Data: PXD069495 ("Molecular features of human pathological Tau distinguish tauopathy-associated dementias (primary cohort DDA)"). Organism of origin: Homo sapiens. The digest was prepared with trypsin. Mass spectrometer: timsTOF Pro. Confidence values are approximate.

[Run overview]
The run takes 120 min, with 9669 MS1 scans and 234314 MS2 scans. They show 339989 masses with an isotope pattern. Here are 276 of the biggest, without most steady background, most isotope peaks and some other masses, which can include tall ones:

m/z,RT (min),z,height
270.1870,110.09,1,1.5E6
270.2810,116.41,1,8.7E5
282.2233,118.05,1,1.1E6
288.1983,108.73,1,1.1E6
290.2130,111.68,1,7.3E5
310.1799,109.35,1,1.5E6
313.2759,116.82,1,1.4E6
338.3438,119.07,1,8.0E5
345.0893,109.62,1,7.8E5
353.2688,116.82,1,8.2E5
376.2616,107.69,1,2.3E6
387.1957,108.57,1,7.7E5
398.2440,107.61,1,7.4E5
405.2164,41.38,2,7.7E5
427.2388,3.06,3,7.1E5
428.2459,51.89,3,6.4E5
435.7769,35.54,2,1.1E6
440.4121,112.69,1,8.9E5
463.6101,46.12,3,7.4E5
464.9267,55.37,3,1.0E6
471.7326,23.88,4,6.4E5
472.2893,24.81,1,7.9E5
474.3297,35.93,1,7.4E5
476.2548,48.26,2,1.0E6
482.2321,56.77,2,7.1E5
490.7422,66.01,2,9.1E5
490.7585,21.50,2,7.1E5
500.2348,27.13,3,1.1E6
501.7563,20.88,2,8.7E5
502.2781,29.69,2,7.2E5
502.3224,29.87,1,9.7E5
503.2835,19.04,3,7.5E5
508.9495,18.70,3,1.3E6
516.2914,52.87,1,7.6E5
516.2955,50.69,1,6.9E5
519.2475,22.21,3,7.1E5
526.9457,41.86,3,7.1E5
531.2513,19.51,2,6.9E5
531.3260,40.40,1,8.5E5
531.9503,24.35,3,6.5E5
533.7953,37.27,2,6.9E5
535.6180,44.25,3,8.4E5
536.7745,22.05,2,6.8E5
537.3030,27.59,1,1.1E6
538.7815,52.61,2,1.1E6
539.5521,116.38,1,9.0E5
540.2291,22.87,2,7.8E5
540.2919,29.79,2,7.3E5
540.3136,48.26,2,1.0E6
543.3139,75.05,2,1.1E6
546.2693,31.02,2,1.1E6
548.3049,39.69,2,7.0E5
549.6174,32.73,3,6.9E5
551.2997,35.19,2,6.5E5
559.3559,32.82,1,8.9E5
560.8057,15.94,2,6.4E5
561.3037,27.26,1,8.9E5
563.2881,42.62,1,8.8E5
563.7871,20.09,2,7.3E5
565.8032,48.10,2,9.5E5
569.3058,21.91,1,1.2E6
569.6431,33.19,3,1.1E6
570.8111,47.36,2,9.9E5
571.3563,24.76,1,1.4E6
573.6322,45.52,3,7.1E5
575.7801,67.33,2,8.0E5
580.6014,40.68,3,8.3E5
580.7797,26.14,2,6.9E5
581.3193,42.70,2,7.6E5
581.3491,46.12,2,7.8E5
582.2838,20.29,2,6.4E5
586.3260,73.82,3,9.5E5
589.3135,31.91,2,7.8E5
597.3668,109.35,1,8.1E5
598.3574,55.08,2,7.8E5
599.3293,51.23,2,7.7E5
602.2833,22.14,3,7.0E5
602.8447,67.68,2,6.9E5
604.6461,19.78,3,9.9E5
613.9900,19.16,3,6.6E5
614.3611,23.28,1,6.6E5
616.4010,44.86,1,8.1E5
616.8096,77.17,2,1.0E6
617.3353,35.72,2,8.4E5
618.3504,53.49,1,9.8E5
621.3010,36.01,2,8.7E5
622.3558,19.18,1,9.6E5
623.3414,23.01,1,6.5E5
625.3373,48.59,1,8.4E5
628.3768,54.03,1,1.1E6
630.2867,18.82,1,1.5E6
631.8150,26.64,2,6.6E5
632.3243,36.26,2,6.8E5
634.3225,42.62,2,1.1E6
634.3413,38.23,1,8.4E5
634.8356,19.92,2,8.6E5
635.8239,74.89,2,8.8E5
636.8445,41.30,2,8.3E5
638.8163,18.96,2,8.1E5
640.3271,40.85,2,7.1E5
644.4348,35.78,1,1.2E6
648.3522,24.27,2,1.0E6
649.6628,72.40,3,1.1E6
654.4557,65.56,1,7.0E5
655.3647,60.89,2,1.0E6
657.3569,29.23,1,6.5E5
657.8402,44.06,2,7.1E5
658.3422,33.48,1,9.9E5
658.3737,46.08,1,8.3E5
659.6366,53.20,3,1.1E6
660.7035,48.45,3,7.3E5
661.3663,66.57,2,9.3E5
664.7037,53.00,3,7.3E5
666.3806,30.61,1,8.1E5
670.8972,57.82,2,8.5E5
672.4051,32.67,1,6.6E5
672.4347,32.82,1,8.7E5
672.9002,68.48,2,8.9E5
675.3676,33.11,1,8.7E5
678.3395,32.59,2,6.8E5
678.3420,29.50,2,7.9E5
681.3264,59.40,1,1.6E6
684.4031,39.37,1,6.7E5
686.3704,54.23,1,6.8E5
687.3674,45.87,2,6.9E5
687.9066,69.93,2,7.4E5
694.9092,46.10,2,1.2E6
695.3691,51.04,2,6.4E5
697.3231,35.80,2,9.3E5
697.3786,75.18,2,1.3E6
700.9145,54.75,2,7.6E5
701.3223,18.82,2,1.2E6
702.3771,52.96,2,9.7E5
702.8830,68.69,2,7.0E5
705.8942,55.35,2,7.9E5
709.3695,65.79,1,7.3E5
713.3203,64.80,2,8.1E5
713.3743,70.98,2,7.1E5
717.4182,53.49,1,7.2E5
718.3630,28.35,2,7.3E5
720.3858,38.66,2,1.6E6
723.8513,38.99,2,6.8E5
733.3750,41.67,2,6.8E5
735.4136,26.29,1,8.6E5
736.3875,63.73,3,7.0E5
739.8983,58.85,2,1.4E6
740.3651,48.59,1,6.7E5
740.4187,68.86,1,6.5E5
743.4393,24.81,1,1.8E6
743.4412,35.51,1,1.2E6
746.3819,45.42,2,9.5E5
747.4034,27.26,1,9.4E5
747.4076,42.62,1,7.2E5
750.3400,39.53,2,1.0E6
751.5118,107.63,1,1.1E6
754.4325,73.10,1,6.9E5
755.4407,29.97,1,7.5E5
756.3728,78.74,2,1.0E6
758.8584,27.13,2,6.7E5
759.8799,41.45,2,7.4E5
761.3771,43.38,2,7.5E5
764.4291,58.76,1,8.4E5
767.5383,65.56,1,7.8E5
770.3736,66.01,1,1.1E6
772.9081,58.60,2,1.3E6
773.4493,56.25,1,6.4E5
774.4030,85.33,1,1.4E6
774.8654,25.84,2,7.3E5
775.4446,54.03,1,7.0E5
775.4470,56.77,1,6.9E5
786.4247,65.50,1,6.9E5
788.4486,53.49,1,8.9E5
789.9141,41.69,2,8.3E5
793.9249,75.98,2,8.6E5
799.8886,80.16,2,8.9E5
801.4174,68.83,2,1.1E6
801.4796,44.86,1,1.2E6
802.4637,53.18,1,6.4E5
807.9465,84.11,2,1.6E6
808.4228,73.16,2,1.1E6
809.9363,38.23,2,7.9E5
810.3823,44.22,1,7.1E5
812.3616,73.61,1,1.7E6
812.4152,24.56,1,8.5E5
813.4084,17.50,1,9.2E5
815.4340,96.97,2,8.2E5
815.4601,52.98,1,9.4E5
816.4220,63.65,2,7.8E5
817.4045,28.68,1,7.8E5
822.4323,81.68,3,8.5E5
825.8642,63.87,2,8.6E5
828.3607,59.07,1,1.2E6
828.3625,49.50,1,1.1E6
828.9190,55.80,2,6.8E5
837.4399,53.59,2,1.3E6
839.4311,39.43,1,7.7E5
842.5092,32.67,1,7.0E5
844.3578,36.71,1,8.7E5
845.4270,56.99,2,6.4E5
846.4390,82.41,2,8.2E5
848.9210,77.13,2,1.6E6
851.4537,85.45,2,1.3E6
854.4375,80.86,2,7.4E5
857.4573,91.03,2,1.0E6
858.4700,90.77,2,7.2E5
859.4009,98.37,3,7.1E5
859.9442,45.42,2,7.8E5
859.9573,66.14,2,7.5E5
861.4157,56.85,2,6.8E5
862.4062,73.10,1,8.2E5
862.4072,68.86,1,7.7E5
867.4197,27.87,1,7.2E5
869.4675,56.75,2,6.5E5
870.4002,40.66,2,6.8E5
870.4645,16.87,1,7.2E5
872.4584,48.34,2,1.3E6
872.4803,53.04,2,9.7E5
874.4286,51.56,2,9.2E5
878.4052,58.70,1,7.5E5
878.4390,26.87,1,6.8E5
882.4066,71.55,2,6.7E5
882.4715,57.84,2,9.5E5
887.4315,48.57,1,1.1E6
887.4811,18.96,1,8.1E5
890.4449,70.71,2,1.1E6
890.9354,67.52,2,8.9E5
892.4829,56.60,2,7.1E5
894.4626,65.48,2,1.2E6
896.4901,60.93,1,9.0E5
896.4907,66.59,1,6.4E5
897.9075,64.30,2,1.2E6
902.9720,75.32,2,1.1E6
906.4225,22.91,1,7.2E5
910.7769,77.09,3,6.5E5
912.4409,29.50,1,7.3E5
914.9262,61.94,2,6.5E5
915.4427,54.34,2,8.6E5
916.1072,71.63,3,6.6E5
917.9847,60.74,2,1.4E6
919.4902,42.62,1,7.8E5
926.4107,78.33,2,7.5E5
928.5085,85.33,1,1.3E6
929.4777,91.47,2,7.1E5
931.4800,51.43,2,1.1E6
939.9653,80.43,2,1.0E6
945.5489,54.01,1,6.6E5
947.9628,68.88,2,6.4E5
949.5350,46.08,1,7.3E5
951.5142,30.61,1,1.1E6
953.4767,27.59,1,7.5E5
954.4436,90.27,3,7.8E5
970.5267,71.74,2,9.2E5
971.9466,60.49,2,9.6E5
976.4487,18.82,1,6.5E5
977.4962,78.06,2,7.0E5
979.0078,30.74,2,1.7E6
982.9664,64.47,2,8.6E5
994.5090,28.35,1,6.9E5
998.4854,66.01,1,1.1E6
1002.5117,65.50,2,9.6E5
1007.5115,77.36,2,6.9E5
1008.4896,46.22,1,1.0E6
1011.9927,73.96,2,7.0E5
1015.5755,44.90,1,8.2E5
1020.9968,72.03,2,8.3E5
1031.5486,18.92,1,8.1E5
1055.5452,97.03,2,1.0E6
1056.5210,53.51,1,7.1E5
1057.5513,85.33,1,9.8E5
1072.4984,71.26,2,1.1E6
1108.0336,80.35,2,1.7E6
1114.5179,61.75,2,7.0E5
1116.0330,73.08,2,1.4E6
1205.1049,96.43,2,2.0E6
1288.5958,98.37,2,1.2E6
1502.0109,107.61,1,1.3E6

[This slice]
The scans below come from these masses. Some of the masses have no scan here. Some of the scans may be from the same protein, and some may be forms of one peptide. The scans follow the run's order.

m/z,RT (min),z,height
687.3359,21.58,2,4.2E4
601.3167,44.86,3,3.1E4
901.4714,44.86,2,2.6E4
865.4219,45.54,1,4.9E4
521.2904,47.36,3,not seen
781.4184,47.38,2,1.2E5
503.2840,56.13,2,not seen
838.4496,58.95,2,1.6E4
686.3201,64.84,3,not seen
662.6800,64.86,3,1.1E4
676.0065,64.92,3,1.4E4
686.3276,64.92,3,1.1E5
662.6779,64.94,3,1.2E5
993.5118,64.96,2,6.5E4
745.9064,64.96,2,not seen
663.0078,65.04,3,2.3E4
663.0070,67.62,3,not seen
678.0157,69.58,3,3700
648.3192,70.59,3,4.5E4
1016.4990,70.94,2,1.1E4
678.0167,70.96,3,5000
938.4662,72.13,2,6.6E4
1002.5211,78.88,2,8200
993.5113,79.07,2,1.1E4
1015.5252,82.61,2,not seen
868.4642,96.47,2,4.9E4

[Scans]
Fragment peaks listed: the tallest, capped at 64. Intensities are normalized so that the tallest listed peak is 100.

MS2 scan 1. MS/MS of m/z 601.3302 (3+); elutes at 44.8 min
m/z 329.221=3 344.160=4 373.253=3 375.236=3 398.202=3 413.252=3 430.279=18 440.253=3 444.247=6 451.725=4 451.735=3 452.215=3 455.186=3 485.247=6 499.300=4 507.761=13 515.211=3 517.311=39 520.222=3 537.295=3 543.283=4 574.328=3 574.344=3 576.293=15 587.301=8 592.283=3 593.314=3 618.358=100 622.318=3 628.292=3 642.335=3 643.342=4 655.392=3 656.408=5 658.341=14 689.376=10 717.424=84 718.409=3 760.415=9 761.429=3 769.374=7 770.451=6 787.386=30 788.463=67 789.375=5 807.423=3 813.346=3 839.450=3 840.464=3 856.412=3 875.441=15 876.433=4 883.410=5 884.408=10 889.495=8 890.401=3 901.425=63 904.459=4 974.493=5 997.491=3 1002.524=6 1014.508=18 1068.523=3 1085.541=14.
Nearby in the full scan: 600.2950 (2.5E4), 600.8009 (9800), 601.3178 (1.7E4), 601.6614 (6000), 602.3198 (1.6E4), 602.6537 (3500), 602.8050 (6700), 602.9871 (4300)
Assigned peaks:
373.253	y3 +VVR
430.279	y4 +G
517.311	y5 +S
618.358	y6 +T
717.424	y7 +V
788.463	y8 +A
329.221	b3 +KTV
587.301	b5 +EE
658.341	b6 +A
787.386	b7 +E
901.425	b8 +N
1014.508	b9 +I
507.761	b9(2+)
1085.541	b10 +A
543.283	b10(2+)
643.342	b12(2+) +VT
413.252	y4-17
499.300	y5-18
770.451	y8-18
440.253	b4-18
769.374	b7-18
883.410	b8-18
884.408	b8-17
997.491	b9-17
1068.523	b10-17
Peptide: KTVEEAENIAVTSGVVR
Conf.: 0.99
From: Gamma-synuclein (SNCG, O76070)

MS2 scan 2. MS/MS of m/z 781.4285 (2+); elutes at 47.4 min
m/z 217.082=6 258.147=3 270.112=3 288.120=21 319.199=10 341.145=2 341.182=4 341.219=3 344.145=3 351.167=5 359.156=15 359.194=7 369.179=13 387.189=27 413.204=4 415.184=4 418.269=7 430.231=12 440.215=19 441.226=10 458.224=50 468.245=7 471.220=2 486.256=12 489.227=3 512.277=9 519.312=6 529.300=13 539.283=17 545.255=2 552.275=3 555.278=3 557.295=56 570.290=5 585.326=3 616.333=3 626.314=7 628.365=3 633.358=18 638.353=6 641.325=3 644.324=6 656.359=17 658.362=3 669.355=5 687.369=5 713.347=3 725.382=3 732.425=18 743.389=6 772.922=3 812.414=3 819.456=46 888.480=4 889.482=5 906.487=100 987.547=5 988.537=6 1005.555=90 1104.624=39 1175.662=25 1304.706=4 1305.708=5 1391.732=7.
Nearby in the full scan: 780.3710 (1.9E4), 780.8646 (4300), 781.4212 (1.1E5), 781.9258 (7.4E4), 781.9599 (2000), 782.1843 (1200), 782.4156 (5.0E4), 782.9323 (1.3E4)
Assigned peaks:
319.199	y3 +ATK
418.269	y4 +V
519.312	y5 +T
633.358	y6 +N
732.425	y7 +V
819.456	y8 +S
906.487	y9 +S
1005.555	y10 +V
1104.624	y11 +V
1175.662	y12 +A
1304.706	y13 +E
1391.732	y14 +S
258.147	b3 +AVS
387.189	b4 +E
458.224	b5 +A
557.295	b6 +V
656.359	b7 +V
743.389	b8 +S
616.333	y6-17
888.480	y9-18
987.547	y10-18
988.537	y10-17
687.369	y14-18(2+)
369.179	b4-18
440.215	b5-18
539.283	b6-18
638.353	b7-18
725.382	b8-18
812.414	b9-18
359.194	a4
430.231	a5
529.300	a6
628.365	a7
772.922	prec-17(2+)
217.082	int(SE)
288.120	int(SEA)
1305.708	y13 13C
Peptide: AVSEAVVSSVNTVATK
Conf.: 0.99
From: Gamma-synuclein (SNCG, O76070)

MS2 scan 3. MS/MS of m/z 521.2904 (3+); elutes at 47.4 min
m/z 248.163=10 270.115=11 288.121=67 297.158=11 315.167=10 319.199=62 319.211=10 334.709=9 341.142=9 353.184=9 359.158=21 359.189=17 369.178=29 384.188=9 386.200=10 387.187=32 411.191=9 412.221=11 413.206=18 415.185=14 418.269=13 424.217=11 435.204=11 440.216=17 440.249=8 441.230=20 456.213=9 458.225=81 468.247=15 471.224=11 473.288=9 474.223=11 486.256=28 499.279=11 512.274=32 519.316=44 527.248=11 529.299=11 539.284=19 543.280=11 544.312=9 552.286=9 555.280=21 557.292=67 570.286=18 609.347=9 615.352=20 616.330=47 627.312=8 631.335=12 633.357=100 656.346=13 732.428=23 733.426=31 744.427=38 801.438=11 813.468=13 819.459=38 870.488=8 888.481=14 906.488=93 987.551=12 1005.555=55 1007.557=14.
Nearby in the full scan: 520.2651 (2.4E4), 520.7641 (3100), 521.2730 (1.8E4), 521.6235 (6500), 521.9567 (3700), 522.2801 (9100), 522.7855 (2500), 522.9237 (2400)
Same neutral mass as scan 2, at another charge and at about the same time. Shared peaks include scan 2's y3, y4, y5, y6, y7, y8, y9 and y10.
Assigned peaks:
248.163	y2 +TK
319.199	y3 +A
418.269	y4 +V
519.316	y5 +T
633.357	y6 +N
732.428	y7 +V
819.459	y8 +S
906.488	y9 +S
1005.555	y10 +V
387.187	b4
458.225	b5 +A
557.292	b6 +V
615.352	y6-18
616.330	y6-17
801.438	y8-18
888.481	y9-18
987.551	y10-18
544.312	y11-17(2+)
369.178	b4-18
440.216	b5-18
539.284	b6-18
529.299	a6
288.121	int(SEA)
297.158	int(VNT-18)
315.167	int(VNT)
Peptide: AVSEAVVSSVNTVATK
Conf.: 0.99
From: Gamma-synuclein (SNCG, O76070)

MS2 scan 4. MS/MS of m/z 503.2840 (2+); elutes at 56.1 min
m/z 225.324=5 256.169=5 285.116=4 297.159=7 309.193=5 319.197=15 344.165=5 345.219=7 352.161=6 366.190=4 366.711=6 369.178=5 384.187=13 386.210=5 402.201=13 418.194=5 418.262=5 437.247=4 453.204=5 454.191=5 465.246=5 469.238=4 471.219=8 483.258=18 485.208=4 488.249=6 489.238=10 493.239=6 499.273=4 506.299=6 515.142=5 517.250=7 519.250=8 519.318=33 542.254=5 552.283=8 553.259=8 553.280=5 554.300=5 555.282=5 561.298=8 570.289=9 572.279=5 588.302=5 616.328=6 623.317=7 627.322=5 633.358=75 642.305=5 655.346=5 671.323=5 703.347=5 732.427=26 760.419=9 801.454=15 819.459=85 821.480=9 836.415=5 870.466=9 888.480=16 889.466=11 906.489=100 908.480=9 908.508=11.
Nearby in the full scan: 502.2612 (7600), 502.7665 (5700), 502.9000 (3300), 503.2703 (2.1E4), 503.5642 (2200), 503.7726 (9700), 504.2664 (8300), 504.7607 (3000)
Against scan 2, the neutral mass is about 556.29 Da lighter. Recurring here: that scan's y3, y4, y5, y6, y7, y8 and y9.
Assigned peaks:
319.197	y3 +ATK
418.262	y4 +V
519.318	y5 +T
633.358	y6 +N
732.427	y7 +V
366.711	y7(2+)
819.459	y8 +S
906.489	y9 +S
588.302	b6
616.328	y6-17
801.454	y8-18
888.480	y9-18
889.466	y9-17
469.238	b5-18
570.289	b6-18
402.201	int(SVNT)
Peptide: VSSVNTVATK
Conf.: 0.99
From: Gamma-synuclein (SNCG, O76070)

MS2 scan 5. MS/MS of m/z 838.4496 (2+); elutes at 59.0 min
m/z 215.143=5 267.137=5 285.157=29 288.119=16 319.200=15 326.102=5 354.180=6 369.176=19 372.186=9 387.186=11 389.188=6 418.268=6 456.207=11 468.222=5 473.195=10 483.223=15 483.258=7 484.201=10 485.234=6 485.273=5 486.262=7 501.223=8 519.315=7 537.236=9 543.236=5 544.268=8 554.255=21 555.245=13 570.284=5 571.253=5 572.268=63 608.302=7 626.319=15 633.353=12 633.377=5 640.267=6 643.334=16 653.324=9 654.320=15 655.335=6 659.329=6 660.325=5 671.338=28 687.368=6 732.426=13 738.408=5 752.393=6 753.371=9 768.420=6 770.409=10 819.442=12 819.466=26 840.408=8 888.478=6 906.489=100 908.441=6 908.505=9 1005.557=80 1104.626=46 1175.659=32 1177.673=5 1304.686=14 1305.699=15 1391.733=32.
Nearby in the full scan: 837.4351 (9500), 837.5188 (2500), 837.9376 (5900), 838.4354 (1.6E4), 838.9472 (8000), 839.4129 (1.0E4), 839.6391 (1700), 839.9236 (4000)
Against scan 3, the neutral mass is about 114.04 Da heavier. Recurring here: scan 3's y3, y4, y5, y6, y7, y8, y9 and y10. Shifted by that mass: that scan's b4 to 501.223 (b5 here), b5 to 572.268 (b6 here), b6 to 671.338 (b7 here).
Assigned peaks:
319.200	y3 +ATK
418.268	y4 +V
519.315	y5 +T
633.353	y6 +N
732.426	y7 +V
819.466	y8 +S
906.489	y9 +S
1005.557	y10 +V
1104.626	y11 +V
1175.659	y12 +A
1304.686	y13 +E
1391.733	y14 +S
285.157	b3 +NAV
372.186	b4 +S
501.223	b5 +E
572.268	b6 +A
671.338	b7 +V
770.409	b8 +V
888.478	y9-18
687.368	y14-18(2+)
354.180	b4-18
483.223	b5-18
484.201	b5-17
554.255	b6-18
555.245	b6-17
653.324	b7-18
654.320	b7-17
752.393	b8-18
753.371	b8-17
840.408	b9-17
288.119	int(SEA)
387.186	int(AVSE)
1305.699	y13 13C
Peptide: NAVSEAVVSSVNTVATK
Conf.: 0.99
From: Gamma-synuclein (SNCG, O76070)

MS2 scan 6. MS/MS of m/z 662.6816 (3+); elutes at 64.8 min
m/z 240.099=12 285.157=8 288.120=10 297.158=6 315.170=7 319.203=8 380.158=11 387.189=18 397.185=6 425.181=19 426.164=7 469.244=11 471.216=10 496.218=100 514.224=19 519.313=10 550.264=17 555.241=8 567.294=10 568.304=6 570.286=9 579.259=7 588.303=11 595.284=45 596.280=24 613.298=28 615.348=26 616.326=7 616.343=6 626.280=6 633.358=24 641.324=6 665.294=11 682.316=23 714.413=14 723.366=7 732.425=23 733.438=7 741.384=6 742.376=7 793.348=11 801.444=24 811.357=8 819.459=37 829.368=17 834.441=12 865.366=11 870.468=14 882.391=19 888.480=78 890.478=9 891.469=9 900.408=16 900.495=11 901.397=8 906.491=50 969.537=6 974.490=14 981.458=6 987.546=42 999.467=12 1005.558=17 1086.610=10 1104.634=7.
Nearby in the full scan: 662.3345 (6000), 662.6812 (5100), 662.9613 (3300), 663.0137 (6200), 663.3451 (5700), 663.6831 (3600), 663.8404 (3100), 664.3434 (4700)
Compared with scan 5, this peptide measures about 310.14 Da heavier. Recurring here: scan 5's y3, y5, y6, y7 and y8.
Assigned peaks:
319.203	y3 +ATK
519.313	y5 +TV
633.358	y6 +N
732.425	y7 +V
819.459	y8 +S
888.480	y9 +S(-h2o)
987.546	y10 +V
1086.610	y11 +V
514.224	b5
613.298	b6 +V
829.368	b8 +SE
900.408	b9 +A
999.467	b10 +V
615.348	y6-18
616.326	y6-17
714.413	y7-18
801.444	y8-18
870.468	y9-18
969.537	y10-18
240.099	b2-18
425.181	b4-18
426.164	b4-17
496.218	b5-18
595.284	b6-18
682.316	b7-18
811.357	b8-18
882.391	b9-18
981.458	b10-18
285.157	int(NAV)
288.120	int(SEA)
387.189	int(AVSE)
Peptide: EQANAVSEAVVS(-h2o)SVNTVATK
Conf.: 0.70
Next best: EQANAVSEAVVSS(-h2o)VNTVATK 0.15
The peaks do not settle the modification site.
From: Gamma-synuclein (SNCG, O76070)

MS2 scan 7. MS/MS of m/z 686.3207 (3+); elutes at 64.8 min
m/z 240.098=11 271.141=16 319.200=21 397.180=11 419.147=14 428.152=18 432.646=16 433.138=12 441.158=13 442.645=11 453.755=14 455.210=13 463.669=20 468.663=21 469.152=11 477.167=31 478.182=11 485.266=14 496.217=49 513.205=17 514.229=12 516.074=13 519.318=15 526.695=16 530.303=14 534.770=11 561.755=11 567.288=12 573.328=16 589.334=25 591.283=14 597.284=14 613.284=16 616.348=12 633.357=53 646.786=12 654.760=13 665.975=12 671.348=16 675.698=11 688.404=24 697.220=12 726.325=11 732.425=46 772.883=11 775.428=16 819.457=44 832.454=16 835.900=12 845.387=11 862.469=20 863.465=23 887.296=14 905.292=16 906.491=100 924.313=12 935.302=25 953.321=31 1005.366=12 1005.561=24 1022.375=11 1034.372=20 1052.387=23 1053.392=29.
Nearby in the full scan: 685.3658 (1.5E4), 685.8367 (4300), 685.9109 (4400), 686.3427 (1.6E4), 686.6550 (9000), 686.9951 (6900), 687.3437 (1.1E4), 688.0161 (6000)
Compared with scan 5, the neutral mass is about 381.06 Da heavier. Shared peaks include scan 5's y3, y5, y6, y7, y8, y9 and y10. Moved by the same mass: that scan's b6 to 953.321 (b9 here), b7 to 1052.387 (b10 here).
Assigned peaks:
319.200	y3 +ATK
519.318	y5 +TV
633.357	y6 +N
732.425	y7 +V
819.457	y8 +S
906.491	y9 +S
453.755	y9(2+)
1005.561	y10 +V
514.229	b5
953.321	b9
1052.387	b10 +V
240.098	b2-18
496.217	b5-18
935.302	b9-18
1034.372	b10-18
1053.392	b10 13C
Peptide: EQANAVSEAVVSSVNTVATK with an iron(III) ion in place of three protons (+52.911 Da) (unlocalised)
Conf.: 0.90
From: Gamma-synuclein (SNCG, O76070)

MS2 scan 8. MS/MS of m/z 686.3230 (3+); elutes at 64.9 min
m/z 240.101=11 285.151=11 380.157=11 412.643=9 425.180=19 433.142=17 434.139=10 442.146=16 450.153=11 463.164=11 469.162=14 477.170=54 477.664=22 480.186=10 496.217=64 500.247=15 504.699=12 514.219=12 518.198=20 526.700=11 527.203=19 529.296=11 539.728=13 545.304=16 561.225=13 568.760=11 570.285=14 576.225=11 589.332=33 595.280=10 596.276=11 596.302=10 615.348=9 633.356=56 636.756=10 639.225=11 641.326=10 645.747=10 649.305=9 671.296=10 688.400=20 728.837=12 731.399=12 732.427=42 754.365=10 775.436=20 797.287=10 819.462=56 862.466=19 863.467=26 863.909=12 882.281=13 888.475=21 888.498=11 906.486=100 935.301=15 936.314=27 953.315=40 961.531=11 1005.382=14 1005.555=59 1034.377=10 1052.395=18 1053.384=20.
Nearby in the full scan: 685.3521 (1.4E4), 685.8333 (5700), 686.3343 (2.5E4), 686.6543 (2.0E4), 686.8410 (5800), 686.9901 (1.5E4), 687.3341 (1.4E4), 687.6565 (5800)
Assigned peaks:
633.356	y6
732.427	y7 +V
819.462	y8 +S
906.486	y9 +S
1005.555	y10 +V
514.219	b5
882.281	b8 +VSE(fe)
953.315	b9 +A
1052.395	b10 +V
615.348	y6-18
888.475	y9-18
240.101	b2-18
425.180	b4-18
496.217	b5-18
595.280	b6-18
596.276	b6-17
935.301	b9-18
1034.377	b10-18
Peptide: EQANAVSEAVVSSVNTVATK with an iron(III) ion in place of three protons (+52.911 Da); the site is not settled
Conf.: 0.40
From: Gamma-synuclein (SNCG, O76070), if the peptide is right

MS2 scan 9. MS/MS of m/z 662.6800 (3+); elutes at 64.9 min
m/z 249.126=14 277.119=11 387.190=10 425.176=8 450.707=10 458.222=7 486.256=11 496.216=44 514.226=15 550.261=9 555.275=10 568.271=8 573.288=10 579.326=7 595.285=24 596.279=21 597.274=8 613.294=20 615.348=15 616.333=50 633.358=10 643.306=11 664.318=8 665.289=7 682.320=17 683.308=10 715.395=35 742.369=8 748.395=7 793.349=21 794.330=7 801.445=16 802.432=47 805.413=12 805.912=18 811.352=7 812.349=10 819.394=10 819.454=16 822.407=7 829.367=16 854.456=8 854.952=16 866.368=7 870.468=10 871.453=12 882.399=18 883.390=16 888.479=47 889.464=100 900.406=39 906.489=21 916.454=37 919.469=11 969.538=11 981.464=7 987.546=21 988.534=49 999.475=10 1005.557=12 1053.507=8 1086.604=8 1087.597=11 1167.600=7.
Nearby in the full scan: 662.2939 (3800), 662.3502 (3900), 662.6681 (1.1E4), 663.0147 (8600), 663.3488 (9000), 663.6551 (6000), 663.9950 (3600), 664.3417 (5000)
Assigned peaks: none made
Peptide: no peptide assigned

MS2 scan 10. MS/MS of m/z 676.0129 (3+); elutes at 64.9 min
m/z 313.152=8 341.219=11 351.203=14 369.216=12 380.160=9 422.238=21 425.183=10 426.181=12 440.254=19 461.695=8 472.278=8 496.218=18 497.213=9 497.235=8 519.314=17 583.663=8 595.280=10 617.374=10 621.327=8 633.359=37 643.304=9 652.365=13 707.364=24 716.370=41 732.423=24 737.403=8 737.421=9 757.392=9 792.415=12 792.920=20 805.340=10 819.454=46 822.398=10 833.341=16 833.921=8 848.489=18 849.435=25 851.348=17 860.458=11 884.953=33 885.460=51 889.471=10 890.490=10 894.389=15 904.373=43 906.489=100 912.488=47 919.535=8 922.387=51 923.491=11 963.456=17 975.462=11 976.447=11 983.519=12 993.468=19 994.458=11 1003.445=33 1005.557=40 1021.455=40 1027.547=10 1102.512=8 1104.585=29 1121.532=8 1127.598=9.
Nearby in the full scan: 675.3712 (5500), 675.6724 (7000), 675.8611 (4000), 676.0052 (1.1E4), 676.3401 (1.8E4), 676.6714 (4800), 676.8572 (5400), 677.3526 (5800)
Relative to scan 7, the neutral mass is about 30.92 Da lighter. The peaks in common include scan 7's y5, y6, y7, y8, y9 and y10. Shifted by that mass: scan 7's b9 to 922.387, b10 to 1021.455.
Assigned peaks:
519.314	y5
633.359	y6 +N
732.423	y7 +V
819.454	y8 +S
906.489	y9 +S
1005.557	y10 +V
707.364	y14(2+)
792.415	y16(2+) +AV
849.435	y17(2+) +N
884.953	y18(2+) +A
851.348	b8
922.387	b9 +A
1021.455	b10 +V
496.218	b5-18
595.280	b6-18
833.341	b8-18
904.373	b9-18
1003.445	b10-18
1102.512	b11-18
894.389	a9
792.920	y16(2+) 13C
885.460	y18(2+) 13C
Peptide: EQANAVSEAVVSSVNTVATK + a sodium ion in place of a proton (+21.982 Da) (site open)
Conf.: 0.90
From: Gamma-synuclein (SNCG, O76070)

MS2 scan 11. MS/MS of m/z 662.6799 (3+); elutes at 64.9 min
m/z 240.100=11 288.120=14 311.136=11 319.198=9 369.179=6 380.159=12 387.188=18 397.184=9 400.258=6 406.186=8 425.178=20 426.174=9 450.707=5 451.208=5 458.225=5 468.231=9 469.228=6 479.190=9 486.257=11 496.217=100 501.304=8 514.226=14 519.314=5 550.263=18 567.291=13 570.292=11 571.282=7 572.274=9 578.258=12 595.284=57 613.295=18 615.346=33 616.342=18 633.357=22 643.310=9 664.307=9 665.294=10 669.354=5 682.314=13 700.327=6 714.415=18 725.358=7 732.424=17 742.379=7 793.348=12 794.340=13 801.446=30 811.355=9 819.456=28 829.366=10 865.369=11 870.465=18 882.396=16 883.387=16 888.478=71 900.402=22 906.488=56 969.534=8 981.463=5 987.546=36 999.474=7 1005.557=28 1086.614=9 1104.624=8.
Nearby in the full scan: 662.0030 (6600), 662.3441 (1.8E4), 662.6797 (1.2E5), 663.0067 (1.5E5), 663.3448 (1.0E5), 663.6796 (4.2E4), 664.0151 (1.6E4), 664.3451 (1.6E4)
Assigned peaks: none made
Peptide: unknown

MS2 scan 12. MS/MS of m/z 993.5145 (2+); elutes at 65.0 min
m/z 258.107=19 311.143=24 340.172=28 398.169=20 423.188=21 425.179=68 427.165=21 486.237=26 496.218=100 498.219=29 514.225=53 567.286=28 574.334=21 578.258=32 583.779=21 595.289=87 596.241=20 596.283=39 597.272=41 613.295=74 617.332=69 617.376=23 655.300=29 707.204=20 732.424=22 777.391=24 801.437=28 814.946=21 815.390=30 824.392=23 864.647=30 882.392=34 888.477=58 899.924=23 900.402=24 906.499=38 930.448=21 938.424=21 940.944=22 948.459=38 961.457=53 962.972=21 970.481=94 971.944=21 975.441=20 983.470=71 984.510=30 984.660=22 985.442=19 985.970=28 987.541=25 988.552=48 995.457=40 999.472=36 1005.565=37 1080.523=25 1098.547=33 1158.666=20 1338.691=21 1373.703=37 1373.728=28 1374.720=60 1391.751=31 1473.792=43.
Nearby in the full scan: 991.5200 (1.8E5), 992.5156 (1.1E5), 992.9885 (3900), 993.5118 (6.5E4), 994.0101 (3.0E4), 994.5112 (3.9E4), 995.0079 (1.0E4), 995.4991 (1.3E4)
Assigned peaks: none made
Peptide: no peptide assigned

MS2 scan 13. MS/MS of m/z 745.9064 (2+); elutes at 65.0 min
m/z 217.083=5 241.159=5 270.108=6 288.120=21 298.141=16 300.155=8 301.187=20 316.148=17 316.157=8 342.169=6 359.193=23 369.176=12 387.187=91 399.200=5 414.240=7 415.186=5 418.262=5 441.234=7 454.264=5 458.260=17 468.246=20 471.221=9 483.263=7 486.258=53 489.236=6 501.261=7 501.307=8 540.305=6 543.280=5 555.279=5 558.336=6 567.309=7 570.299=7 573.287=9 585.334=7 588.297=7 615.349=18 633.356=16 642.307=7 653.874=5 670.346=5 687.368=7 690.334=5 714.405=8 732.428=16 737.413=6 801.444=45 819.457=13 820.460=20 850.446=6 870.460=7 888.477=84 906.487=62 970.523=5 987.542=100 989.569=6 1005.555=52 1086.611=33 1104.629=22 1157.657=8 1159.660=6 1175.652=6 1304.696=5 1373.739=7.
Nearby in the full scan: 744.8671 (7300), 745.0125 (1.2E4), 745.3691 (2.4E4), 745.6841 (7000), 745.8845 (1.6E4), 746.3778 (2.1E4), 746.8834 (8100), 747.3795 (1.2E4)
Against scan 2, the neutral mass is about 71.04 Da lighter. The peaks in common include scan 2's y6, y7, y8, y9, y10, y11, y12 and y13. Shifted by that mass: scan 2's b4 to 316.148 (b3 here), b5 to 387.187 (b4 here), b6 to 486.258 (b5 here).
Assigned peaks:
418.262	y4
633.356	y6 +NT
732.428	y7 +V
819.457	y8 +S
906.487	y9 +S
1005.555	y10 +V
1104.629	y11 +V
1175.652	y12 +A
1304.696	y13 +E
316.148	b3 +VSE
387.187	b4 +A
486.258	b5 +V
585.334	b6 +V
301.187	y3-18
501.307	y5-18
615.349	y6-18
714.405	y7-18
801.444	y8-18
888.477	y9-18
987.542	y10-18
1086.611	y11-18
1157.657	y12-18
1373.739	y14-18
687.368	y14-18(2+)
298.141	b3-18
369.176	b4-18
468.246	b5-18
567.309	b6-18
359.193	a4
458.260	a5
217.083	int(SE)
270.108	int(SEA-18)
288.120	int(SEA)
300.155	int(EAV)
Peptide: VSEAVVSSVNTVATK
Conf.: 0.99
From: Gamma-synuclein (SNCG, O76070)

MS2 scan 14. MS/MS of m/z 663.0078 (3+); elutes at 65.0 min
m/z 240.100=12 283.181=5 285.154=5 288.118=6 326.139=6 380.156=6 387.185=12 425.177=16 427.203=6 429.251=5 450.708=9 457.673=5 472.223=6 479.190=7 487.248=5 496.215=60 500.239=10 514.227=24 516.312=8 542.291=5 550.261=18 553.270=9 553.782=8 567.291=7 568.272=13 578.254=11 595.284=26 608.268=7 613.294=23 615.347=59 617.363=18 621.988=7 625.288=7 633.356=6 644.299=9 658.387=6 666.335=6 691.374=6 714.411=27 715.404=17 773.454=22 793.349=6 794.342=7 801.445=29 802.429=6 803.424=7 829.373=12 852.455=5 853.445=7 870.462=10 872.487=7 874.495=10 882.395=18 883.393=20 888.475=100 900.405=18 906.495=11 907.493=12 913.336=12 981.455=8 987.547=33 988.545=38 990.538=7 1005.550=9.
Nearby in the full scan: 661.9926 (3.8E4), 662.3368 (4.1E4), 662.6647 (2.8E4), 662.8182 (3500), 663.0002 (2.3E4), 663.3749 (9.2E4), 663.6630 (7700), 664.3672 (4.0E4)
Assigned peaks: none made
Peptide: no confident match

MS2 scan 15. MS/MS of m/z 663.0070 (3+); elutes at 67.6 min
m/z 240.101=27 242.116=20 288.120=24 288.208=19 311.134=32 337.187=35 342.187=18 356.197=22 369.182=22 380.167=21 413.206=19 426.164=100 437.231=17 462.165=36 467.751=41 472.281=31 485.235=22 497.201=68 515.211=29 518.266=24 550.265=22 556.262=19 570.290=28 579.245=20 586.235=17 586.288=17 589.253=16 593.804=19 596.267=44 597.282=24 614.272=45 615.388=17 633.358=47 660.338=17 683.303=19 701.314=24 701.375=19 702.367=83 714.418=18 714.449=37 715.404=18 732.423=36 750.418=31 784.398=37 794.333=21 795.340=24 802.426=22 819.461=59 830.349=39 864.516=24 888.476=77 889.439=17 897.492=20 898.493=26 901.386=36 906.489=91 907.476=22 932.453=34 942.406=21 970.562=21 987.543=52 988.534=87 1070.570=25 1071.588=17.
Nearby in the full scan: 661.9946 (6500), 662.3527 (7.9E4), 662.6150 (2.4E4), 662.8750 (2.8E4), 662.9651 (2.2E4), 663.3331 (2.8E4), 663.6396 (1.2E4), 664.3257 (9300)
Assigned peaks:
633.358	y6
732.423	y7 +V
819.461	y8 +S
906.489	y9 +S
426.164	b4
497.201	b5 +A
596.267	b6 +V
683.303	b7 +S
714.418	y7-18
715.404	y7-17
802.426	y8-17
888.476	y9-18
987.543	y10-18
988.534	y10-17
240.101	b2-18
311.134	b3-18
579.245	b6-17
794.333	b8-18
288.120	int(SEA)
Peptide: EQAN(-nh3)AVSEAVVSSVNTVATK
Conf.: 0.35
From: Gamma-synuclein (SNCG, O76070), if the peptide is right

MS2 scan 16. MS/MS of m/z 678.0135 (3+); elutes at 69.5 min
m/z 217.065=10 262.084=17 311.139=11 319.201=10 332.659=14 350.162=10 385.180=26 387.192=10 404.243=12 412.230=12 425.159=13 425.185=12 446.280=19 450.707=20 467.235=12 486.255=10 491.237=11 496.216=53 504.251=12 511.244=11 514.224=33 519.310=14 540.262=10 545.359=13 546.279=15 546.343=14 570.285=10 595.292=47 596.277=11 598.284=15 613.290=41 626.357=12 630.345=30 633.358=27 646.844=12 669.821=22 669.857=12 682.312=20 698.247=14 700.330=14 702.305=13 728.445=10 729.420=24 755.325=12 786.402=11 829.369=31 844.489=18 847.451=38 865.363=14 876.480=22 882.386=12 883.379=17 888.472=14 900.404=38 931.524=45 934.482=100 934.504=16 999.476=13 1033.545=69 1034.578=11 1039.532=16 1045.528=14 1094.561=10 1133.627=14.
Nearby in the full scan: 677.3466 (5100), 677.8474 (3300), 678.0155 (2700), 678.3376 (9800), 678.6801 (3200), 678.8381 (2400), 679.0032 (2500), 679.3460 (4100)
Relative to scan 7, this peptide measures about 24.92 Da lighter. The peaks in common include scan 7's b5, y3, y5 and y6.
Assigned peaks:
319.201	y3 +ATK
519.310	y5 +TV
633.358	y6 +N
847.451	y8 +S(fo)V
934.482	y9 +S
1033.545	y10 +V
514.224	b5
613.290	b6 +V
700.330	b7 +S
829.369	b8 +E
900.404	b9 +A
999.476	b10 +V
786.402	y16-18(2+)
311.139	b3-18
425.185	b4-18
496.216	b5-18
595.292	b6-18
596.277	b6-17
682.312	b7-18
882.386	b9-18
883.379	b9-17
385.180	int(QANA)
Peptide: EQANAVSEAVVSS(fo)VNTVATK
Conf.: 0.85
From: Gamma-synuclein (SNCG, O76070)

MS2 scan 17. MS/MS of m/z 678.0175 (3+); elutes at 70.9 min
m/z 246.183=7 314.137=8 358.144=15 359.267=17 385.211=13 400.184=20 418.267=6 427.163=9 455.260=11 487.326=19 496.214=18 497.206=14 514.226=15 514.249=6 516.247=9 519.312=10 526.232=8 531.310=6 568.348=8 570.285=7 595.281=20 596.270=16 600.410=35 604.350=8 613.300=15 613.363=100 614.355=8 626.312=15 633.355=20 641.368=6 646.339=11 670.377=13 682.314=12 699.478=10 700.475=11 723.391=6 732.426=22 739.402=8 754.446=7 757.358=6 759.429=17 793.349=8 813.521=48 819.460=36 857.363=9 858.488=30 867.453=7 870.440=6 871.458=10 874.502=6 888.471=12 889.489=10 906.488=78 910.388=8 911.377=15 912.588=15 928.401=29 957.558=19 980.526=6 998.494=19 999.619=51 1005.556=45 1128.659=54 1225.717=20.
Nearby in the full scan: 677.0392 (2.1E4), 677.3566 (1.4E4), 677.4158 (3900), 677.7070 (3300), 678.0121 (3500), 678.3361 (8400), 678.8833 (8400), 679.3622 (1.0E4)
Same precursor as scan 16. A modification may sit on another residue here, which would move the fragments between the two sites. Shared peaks include scan 16's b5, b6, y5 and y6.
Assigned peaks:
418.267	y4
519.312	y5 +T
633.355	y6 +N
732.426	y7 +V
819.460	y8 +S
906.488	y9 +S
1005.556	y10 +V
514.226	b5
613.300	b6 +V
857.363	b8 +S(fo)E
928.401	b9 +A
888.471	y9-18
496.214	b5-18
497.206	b5-17
595.281	b6-18
596.270	b6-17
910.388	b9-18
911.377	b9-17
400.184	int(NAVS(fo))
Peptide: EQANAVS(fo)EAVVSSVNTVATK
Conf.: 0.75
From: Gamma-synuclein (SNCG, O76070), if the peptide is right

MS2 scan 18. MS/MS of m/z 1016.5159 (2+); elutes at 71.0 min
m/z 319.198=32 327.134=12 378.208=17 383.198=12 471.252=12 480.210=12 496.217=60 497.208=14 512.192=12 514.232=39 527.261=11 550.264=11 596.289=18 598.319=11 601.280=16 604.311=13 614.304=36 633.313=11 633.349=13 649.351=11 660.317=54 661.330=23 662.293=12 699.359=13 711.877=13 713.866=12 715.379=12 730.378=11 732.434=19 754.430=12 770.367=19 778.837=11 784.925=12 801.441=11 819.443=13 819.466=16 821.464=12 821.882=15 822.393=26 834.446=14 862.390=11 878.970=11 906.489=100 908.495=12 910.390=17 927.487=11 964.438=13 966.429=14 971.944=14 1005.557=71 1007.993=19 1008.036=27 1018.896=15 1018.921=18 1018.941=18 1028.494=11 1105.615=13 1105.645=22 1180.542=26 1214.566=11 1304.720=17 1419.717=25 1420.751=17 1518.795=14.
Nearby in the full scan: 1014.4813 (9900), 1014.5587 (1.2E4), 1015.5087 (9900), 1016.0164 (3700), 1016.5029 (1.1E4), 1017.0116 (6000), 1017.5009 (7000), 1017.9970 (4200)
Assigned peaks:
319.198	y3 +ATK
633.349	y6 +NTV
732.434	y7 +V
819.466	y8 +S
906.489	y9 +S
1005.557	y10 +V
1304.720	y13 +EAV
1419.717	y14 +S(fo)
1518.795	y15 +V
514.232	b5
801.441	y8-18
878.970	y18-18(2+)
496.217	b5-18
497.208	b5-17
910.390	b9-18
1007.993	prec-17(2+)
Peptide: EQANAVS(fo)EAVVSSVNTVATK
Conf.: 0.40
From: Gamma-synuclein (SNCG, O76070), if the peptide is right

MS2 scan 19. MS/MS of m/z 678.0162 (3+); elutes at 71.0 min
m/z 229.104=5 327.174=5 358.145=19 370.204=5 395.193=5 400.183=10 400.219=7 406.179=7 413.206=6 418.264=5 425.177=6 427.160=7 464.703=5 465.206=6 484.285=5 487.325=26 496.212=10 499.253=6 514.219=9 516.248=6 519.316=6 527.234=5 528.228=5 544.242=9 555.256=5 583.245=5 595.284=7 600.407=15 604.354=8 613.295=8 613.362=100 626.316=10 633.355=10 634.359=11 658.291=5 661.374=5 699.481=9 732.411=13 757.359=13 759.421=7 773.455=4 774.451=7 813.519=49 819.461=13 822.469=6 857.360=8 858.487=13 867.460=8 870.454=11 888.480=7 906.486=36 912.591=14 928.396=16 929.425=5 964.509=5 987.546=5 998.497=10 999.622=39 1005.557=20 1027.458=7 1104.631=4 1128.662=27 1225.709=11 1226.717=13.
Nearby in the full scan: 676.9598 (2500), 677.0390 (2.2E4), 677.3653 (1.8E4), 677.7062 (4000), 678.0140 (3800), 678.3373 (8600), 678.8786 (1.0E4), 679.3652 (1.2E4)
Same precursor as scan 16. A modification may sit on another residue here, which would move the fragments between the two sites. The peaks in common include scan 16's b5, b6, y5 and y6.
Assigned peaks:
418.264	y4
519.316	y5 +T
633.355	y6 +N
732.411	y7 +V
819.461	y8 +S
906.486	y9 +S
1005.557	y10 +V
1104.631	y11 +V
514.219	b5
613.295	b6 +V
857.360	b8 +S(fo)E
928.396	b9 +A
1027.458	b10 +V
888.480	y9-18
987.546	y10-18
425.177	b4-18
496.212	b5-18
595.284	b6-18
400.183	int(NAVS(fo))
Peptide: EQANAVS(fo)EAVVSSVNTVATK
Conf.: 0.85
From: Gamma-synuclein (SNCG, O76070)

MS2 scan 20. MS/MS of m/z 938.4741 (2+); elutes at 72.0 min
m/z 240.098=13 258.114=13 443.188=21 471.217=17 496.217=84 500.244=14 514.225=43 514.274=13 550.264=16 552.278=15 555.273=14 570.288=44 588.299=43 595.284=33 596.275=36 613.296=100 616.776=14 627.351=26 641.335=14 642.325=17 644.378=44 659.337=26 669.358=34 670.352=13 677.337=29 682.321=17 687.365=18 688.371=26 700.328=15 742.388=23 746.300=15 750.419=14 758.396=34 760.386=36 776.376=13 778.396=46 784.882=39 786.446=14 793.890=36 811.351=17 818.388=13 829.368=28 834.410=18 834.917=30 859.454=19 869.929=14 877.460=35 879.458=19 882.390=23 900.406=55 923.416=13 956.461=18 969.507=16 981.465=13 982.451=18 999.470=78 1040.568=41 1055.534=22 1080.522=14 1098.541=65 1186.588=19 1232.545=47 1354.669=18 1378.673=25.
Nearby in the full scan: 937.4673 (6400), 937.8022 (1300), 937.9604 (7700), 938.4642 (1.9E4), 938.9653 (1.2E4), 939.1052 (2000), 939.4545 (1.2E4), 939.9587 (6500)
Compared with scan 16, this peptide measures about 156.09 Da lighter. The peaks in common include that scan's b5, b6, b7, b8, b9 and b10. Shifted by that mass: scan 16's y9 to 778.396 (y8 here), y10 to 877.460 (y9 here).
Assigned peaks:
778.396	y8
877.460	y9 +V
443.188	b4
514.225	b5 +A
613.296	b6 +V
700.328	b7 +S
829.368	b8 +E
900.406	b9 +A
999.470	b10 +V
1098.541	b11 +V
760.386	y8-18
859.454	y9-18
240.098	b2-18
496.217	b5-18
595.284	b6-18
682.321	b7-18
811.351	b8-18
882.390	b9-18
981.465	b10-18
982.451	b10-17
1080.522	b11-18
Peptide: EQANAVSEAVVSSVNTVAT
Conf.: 0.90
From: Gamma-synuclein (SNCG, O76070)

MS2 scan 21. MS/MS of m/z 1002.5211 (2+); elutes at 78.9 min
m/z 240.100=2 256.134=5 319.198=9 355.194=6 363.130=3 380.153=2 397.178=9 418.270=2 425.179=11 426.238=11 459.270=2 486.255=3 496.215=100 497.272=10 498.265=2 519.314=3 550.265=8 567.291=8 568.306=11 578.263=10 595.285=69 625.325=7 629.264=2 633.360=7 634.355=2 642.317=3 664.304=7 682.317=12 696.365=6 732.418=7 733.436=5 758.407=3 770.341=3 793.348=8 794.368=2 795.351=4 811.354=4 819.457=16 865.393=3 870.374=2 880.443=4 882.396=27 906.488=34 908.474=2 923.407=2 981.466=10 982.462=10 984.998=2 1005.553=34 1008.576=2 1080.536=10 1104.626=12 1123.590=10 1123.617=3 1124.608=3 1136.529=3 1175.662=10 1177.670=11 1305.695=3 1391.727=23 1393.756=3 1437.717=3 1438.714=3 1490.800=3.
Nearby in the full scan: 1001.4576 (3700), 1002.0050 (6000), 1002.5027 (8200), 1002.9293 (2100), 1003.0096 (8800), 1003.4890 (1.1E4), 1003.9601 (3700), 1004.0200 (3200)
Against scan 10, this peptide measures about 21.99 Da lighter. Recurring here: scan 10's y5, y6, y7, y8, y9 and y10. Shifted by that mass, divided by the ion's charge: that scan's y14(2+) to 696.365.
Assigned peaks:
319.198	y3 +ATK
418.270	y4 +V
519.314	y5 +T
633.360	y6 +N
732.418	y7 +V
819.457	y8 +S
906.488	y9 +S
1005.553	y10 +V
1104.626	y11 +V
1175.662	y12 +A
1391.727	y14 +SE
696.365	y14(2+)
1490.800	y15 +V
240.100	b2-18
425.179	b4-18
496.215	b5-18
595.285	b6-18
682.317	b7-18
811.354	b8-18
882.396	b9-18
981.466	b10-18
982.462	b10-17
1080.536	b11-18
Peptide: EQANAVSEAVVSSVNTVATK
Conf.: 0.99
From: Gamma-synuclein (SNCG, O76070)

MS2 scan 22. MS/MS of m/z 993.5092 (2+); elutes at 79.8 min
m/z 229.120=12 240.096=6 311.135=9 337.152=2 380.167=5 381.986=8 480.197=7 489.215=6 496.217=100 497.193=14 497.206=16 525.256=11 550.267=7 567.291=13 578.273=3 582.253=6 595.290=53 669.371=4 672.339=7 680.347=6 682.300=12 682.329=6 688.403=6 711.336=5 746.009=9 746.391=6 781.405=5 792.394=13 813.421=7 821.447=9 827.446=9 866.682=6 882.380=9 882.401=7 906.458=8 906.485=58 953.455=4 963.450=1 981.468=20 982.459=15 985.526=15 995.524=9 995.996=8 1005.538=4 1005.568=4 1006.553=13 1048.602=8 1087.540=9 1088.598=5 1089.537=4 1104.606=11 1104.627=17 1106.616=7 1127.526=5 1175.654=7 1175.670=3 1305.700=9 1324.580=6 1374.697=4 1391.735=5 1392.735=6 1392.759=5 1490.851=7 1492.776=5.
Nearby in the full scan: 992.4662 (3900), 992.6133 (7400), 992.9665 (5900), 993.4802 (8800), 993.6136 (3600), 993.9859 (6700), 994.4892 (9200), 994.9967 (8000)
Assigned peaks:
906.485	y9
1005.568	y10 +V
1104.627	y11 +V
1175.670	y12 +A
1391.735	y14 +SE
240.096	b2 +(pyro)-EQ
311.135	b3 +A
496.217	b5 +NA
595.290	b6 +V
682.329	b7 +S
882.401	b9 +EA
981.468	b10 +V
1374.697	y14-17
963.450	b10-18
567.291	a6
1392.735	y14 13C
Peptide: (pyro)-EQANAVSEAVVSSVNTVATK
Conf.: 0.40
From: Gamma-synuclein (SNCG, O76070), if the peptide is right

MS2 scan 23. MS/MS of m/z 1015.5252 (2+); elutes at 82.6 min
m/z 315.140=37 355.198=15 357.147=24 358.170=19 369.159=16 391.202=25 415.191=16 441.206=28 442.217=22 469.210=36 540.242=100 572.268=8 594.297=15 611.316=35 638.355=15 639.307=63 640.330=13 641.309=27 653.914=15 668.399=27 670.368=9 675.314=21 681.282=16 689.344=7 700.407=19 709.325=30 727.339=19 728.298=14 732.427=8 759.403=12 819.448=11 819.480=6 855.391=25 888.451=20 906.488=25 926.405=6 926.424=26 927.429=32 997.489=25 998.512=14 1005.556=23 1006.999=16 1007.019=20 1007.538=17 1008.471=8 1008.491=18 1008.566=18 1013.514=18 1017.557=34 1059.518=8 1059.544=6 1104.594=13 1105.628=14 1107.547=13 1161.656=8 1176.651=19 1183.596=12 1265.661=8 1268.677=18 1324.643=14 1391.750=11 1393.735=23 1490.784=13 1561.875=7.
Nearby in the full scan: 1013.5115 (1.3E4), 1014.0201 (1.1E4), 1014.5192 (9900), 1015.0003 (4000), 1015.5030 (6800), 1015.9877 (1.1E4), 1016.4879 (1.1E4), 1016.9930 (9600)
Assigned peaks:
732.427	y7
819.448	y8 +S
906.488	y9 +S
1005.556	y10 +V
1391.750	y14
1490.784	y15 +V
469.210	b4
540.242	b5 +A
639.307	b6 +V
855.391	b8 +SE
926.424	b9 +A
709.325	b7-17
1008.471	b10-17
1107.547	b11-17
441.206	a4
611.316	a6
1007.019	prec-17(2+)
Peptide: (+26)-EQANAVSEAVVSSVNTVATK
Conf.: 0.40
From: Gamma-synuclein (SNCG, O76070), if the peptide is right

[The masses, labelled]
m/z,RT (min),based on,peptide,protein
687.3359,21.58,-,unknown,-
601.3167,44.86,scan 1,KTVEEAENIAVTSGVVR,SNCG
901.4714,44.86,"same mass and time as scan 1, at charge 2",KTVEEAENIAVTSGVVR,SNCG
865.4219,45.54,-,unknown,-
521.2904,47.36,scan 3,AVSEAVVSSVNTVATK,SNCG
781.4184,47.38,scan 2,AVSEAVVSSVNTVATK,SNCG
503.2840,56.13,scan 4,VSSVNTVATK,SNCG
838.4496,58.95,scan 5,NAVSEAVVSSVNTVATK,SNCG
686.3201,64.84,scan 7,EQANAVSEAVVSSVNTVATK + an iron(III) ion in place of three protons (+52.911 Da) (site open),SNCG
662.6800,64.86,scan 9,unknown,-
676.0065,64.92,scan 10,EQANAVSEAVVSSVNTVATK + a sodium ion in place of a proton (+21.982 Da) (site open),SNCG
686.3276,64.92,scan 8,"EQANAVSEAVVSSVNTVATK plus an iron(III) ion in place of three protons (+52.911 Da), site not determined (only a guess)","SNCG, if the peptide is right"
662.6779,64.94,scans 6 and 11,EQANAVSEAVVS(-h2o)SVNTVATK (site uncertain),SNCG
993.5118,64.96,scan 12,unknown,-
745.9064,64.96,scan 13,VSEAVVSSVNTVATK,SNCG
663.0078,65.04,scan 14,unknown,-
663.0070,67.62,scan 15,EQAN(-nh3)AVSEAVVSSVNTVATK (only a guess),"SNCG, if the peptide is right"
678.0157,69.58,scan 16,EQANAVSEAVVSS(fo)VNTVATK,SNCG
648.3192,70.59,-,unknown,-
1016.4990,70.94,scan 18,EQANAVS(fo)EAVVSSVNTVATK (only a guess),"SNCG, if the peptide is right"
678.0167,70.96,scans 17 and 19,EQANAVS(fo)EAVVSSVNTVATK,SNCG
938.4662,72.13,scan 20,EQANAVSEAVVSSVNTVAT,SNCG
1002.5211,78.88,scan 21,EQANAVSEAVVSSVNTVATK,SNCG
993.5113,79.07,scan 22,(pyro)-EQANAVSEAVVSSVNTVATK (only a guess),"SNCG, if the peptide is right"
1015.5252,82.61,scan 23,(+26)-EQANAVSEAVVSSVNTVATK (only a guess),"SNCG, if the peptide is right"
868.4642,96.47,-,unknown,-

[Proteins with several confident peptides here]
- Scans 1, 2, 3, 4, 5, 6, 7, 10, 13, 16, 19, 20 and 21: 7 peptides of Gamma-synuclein (SNCG, O76070). These scans cover residues 61-96 of its 127 residues. Scans 8, 15, 17, 18, 22 and 23 may belong here too.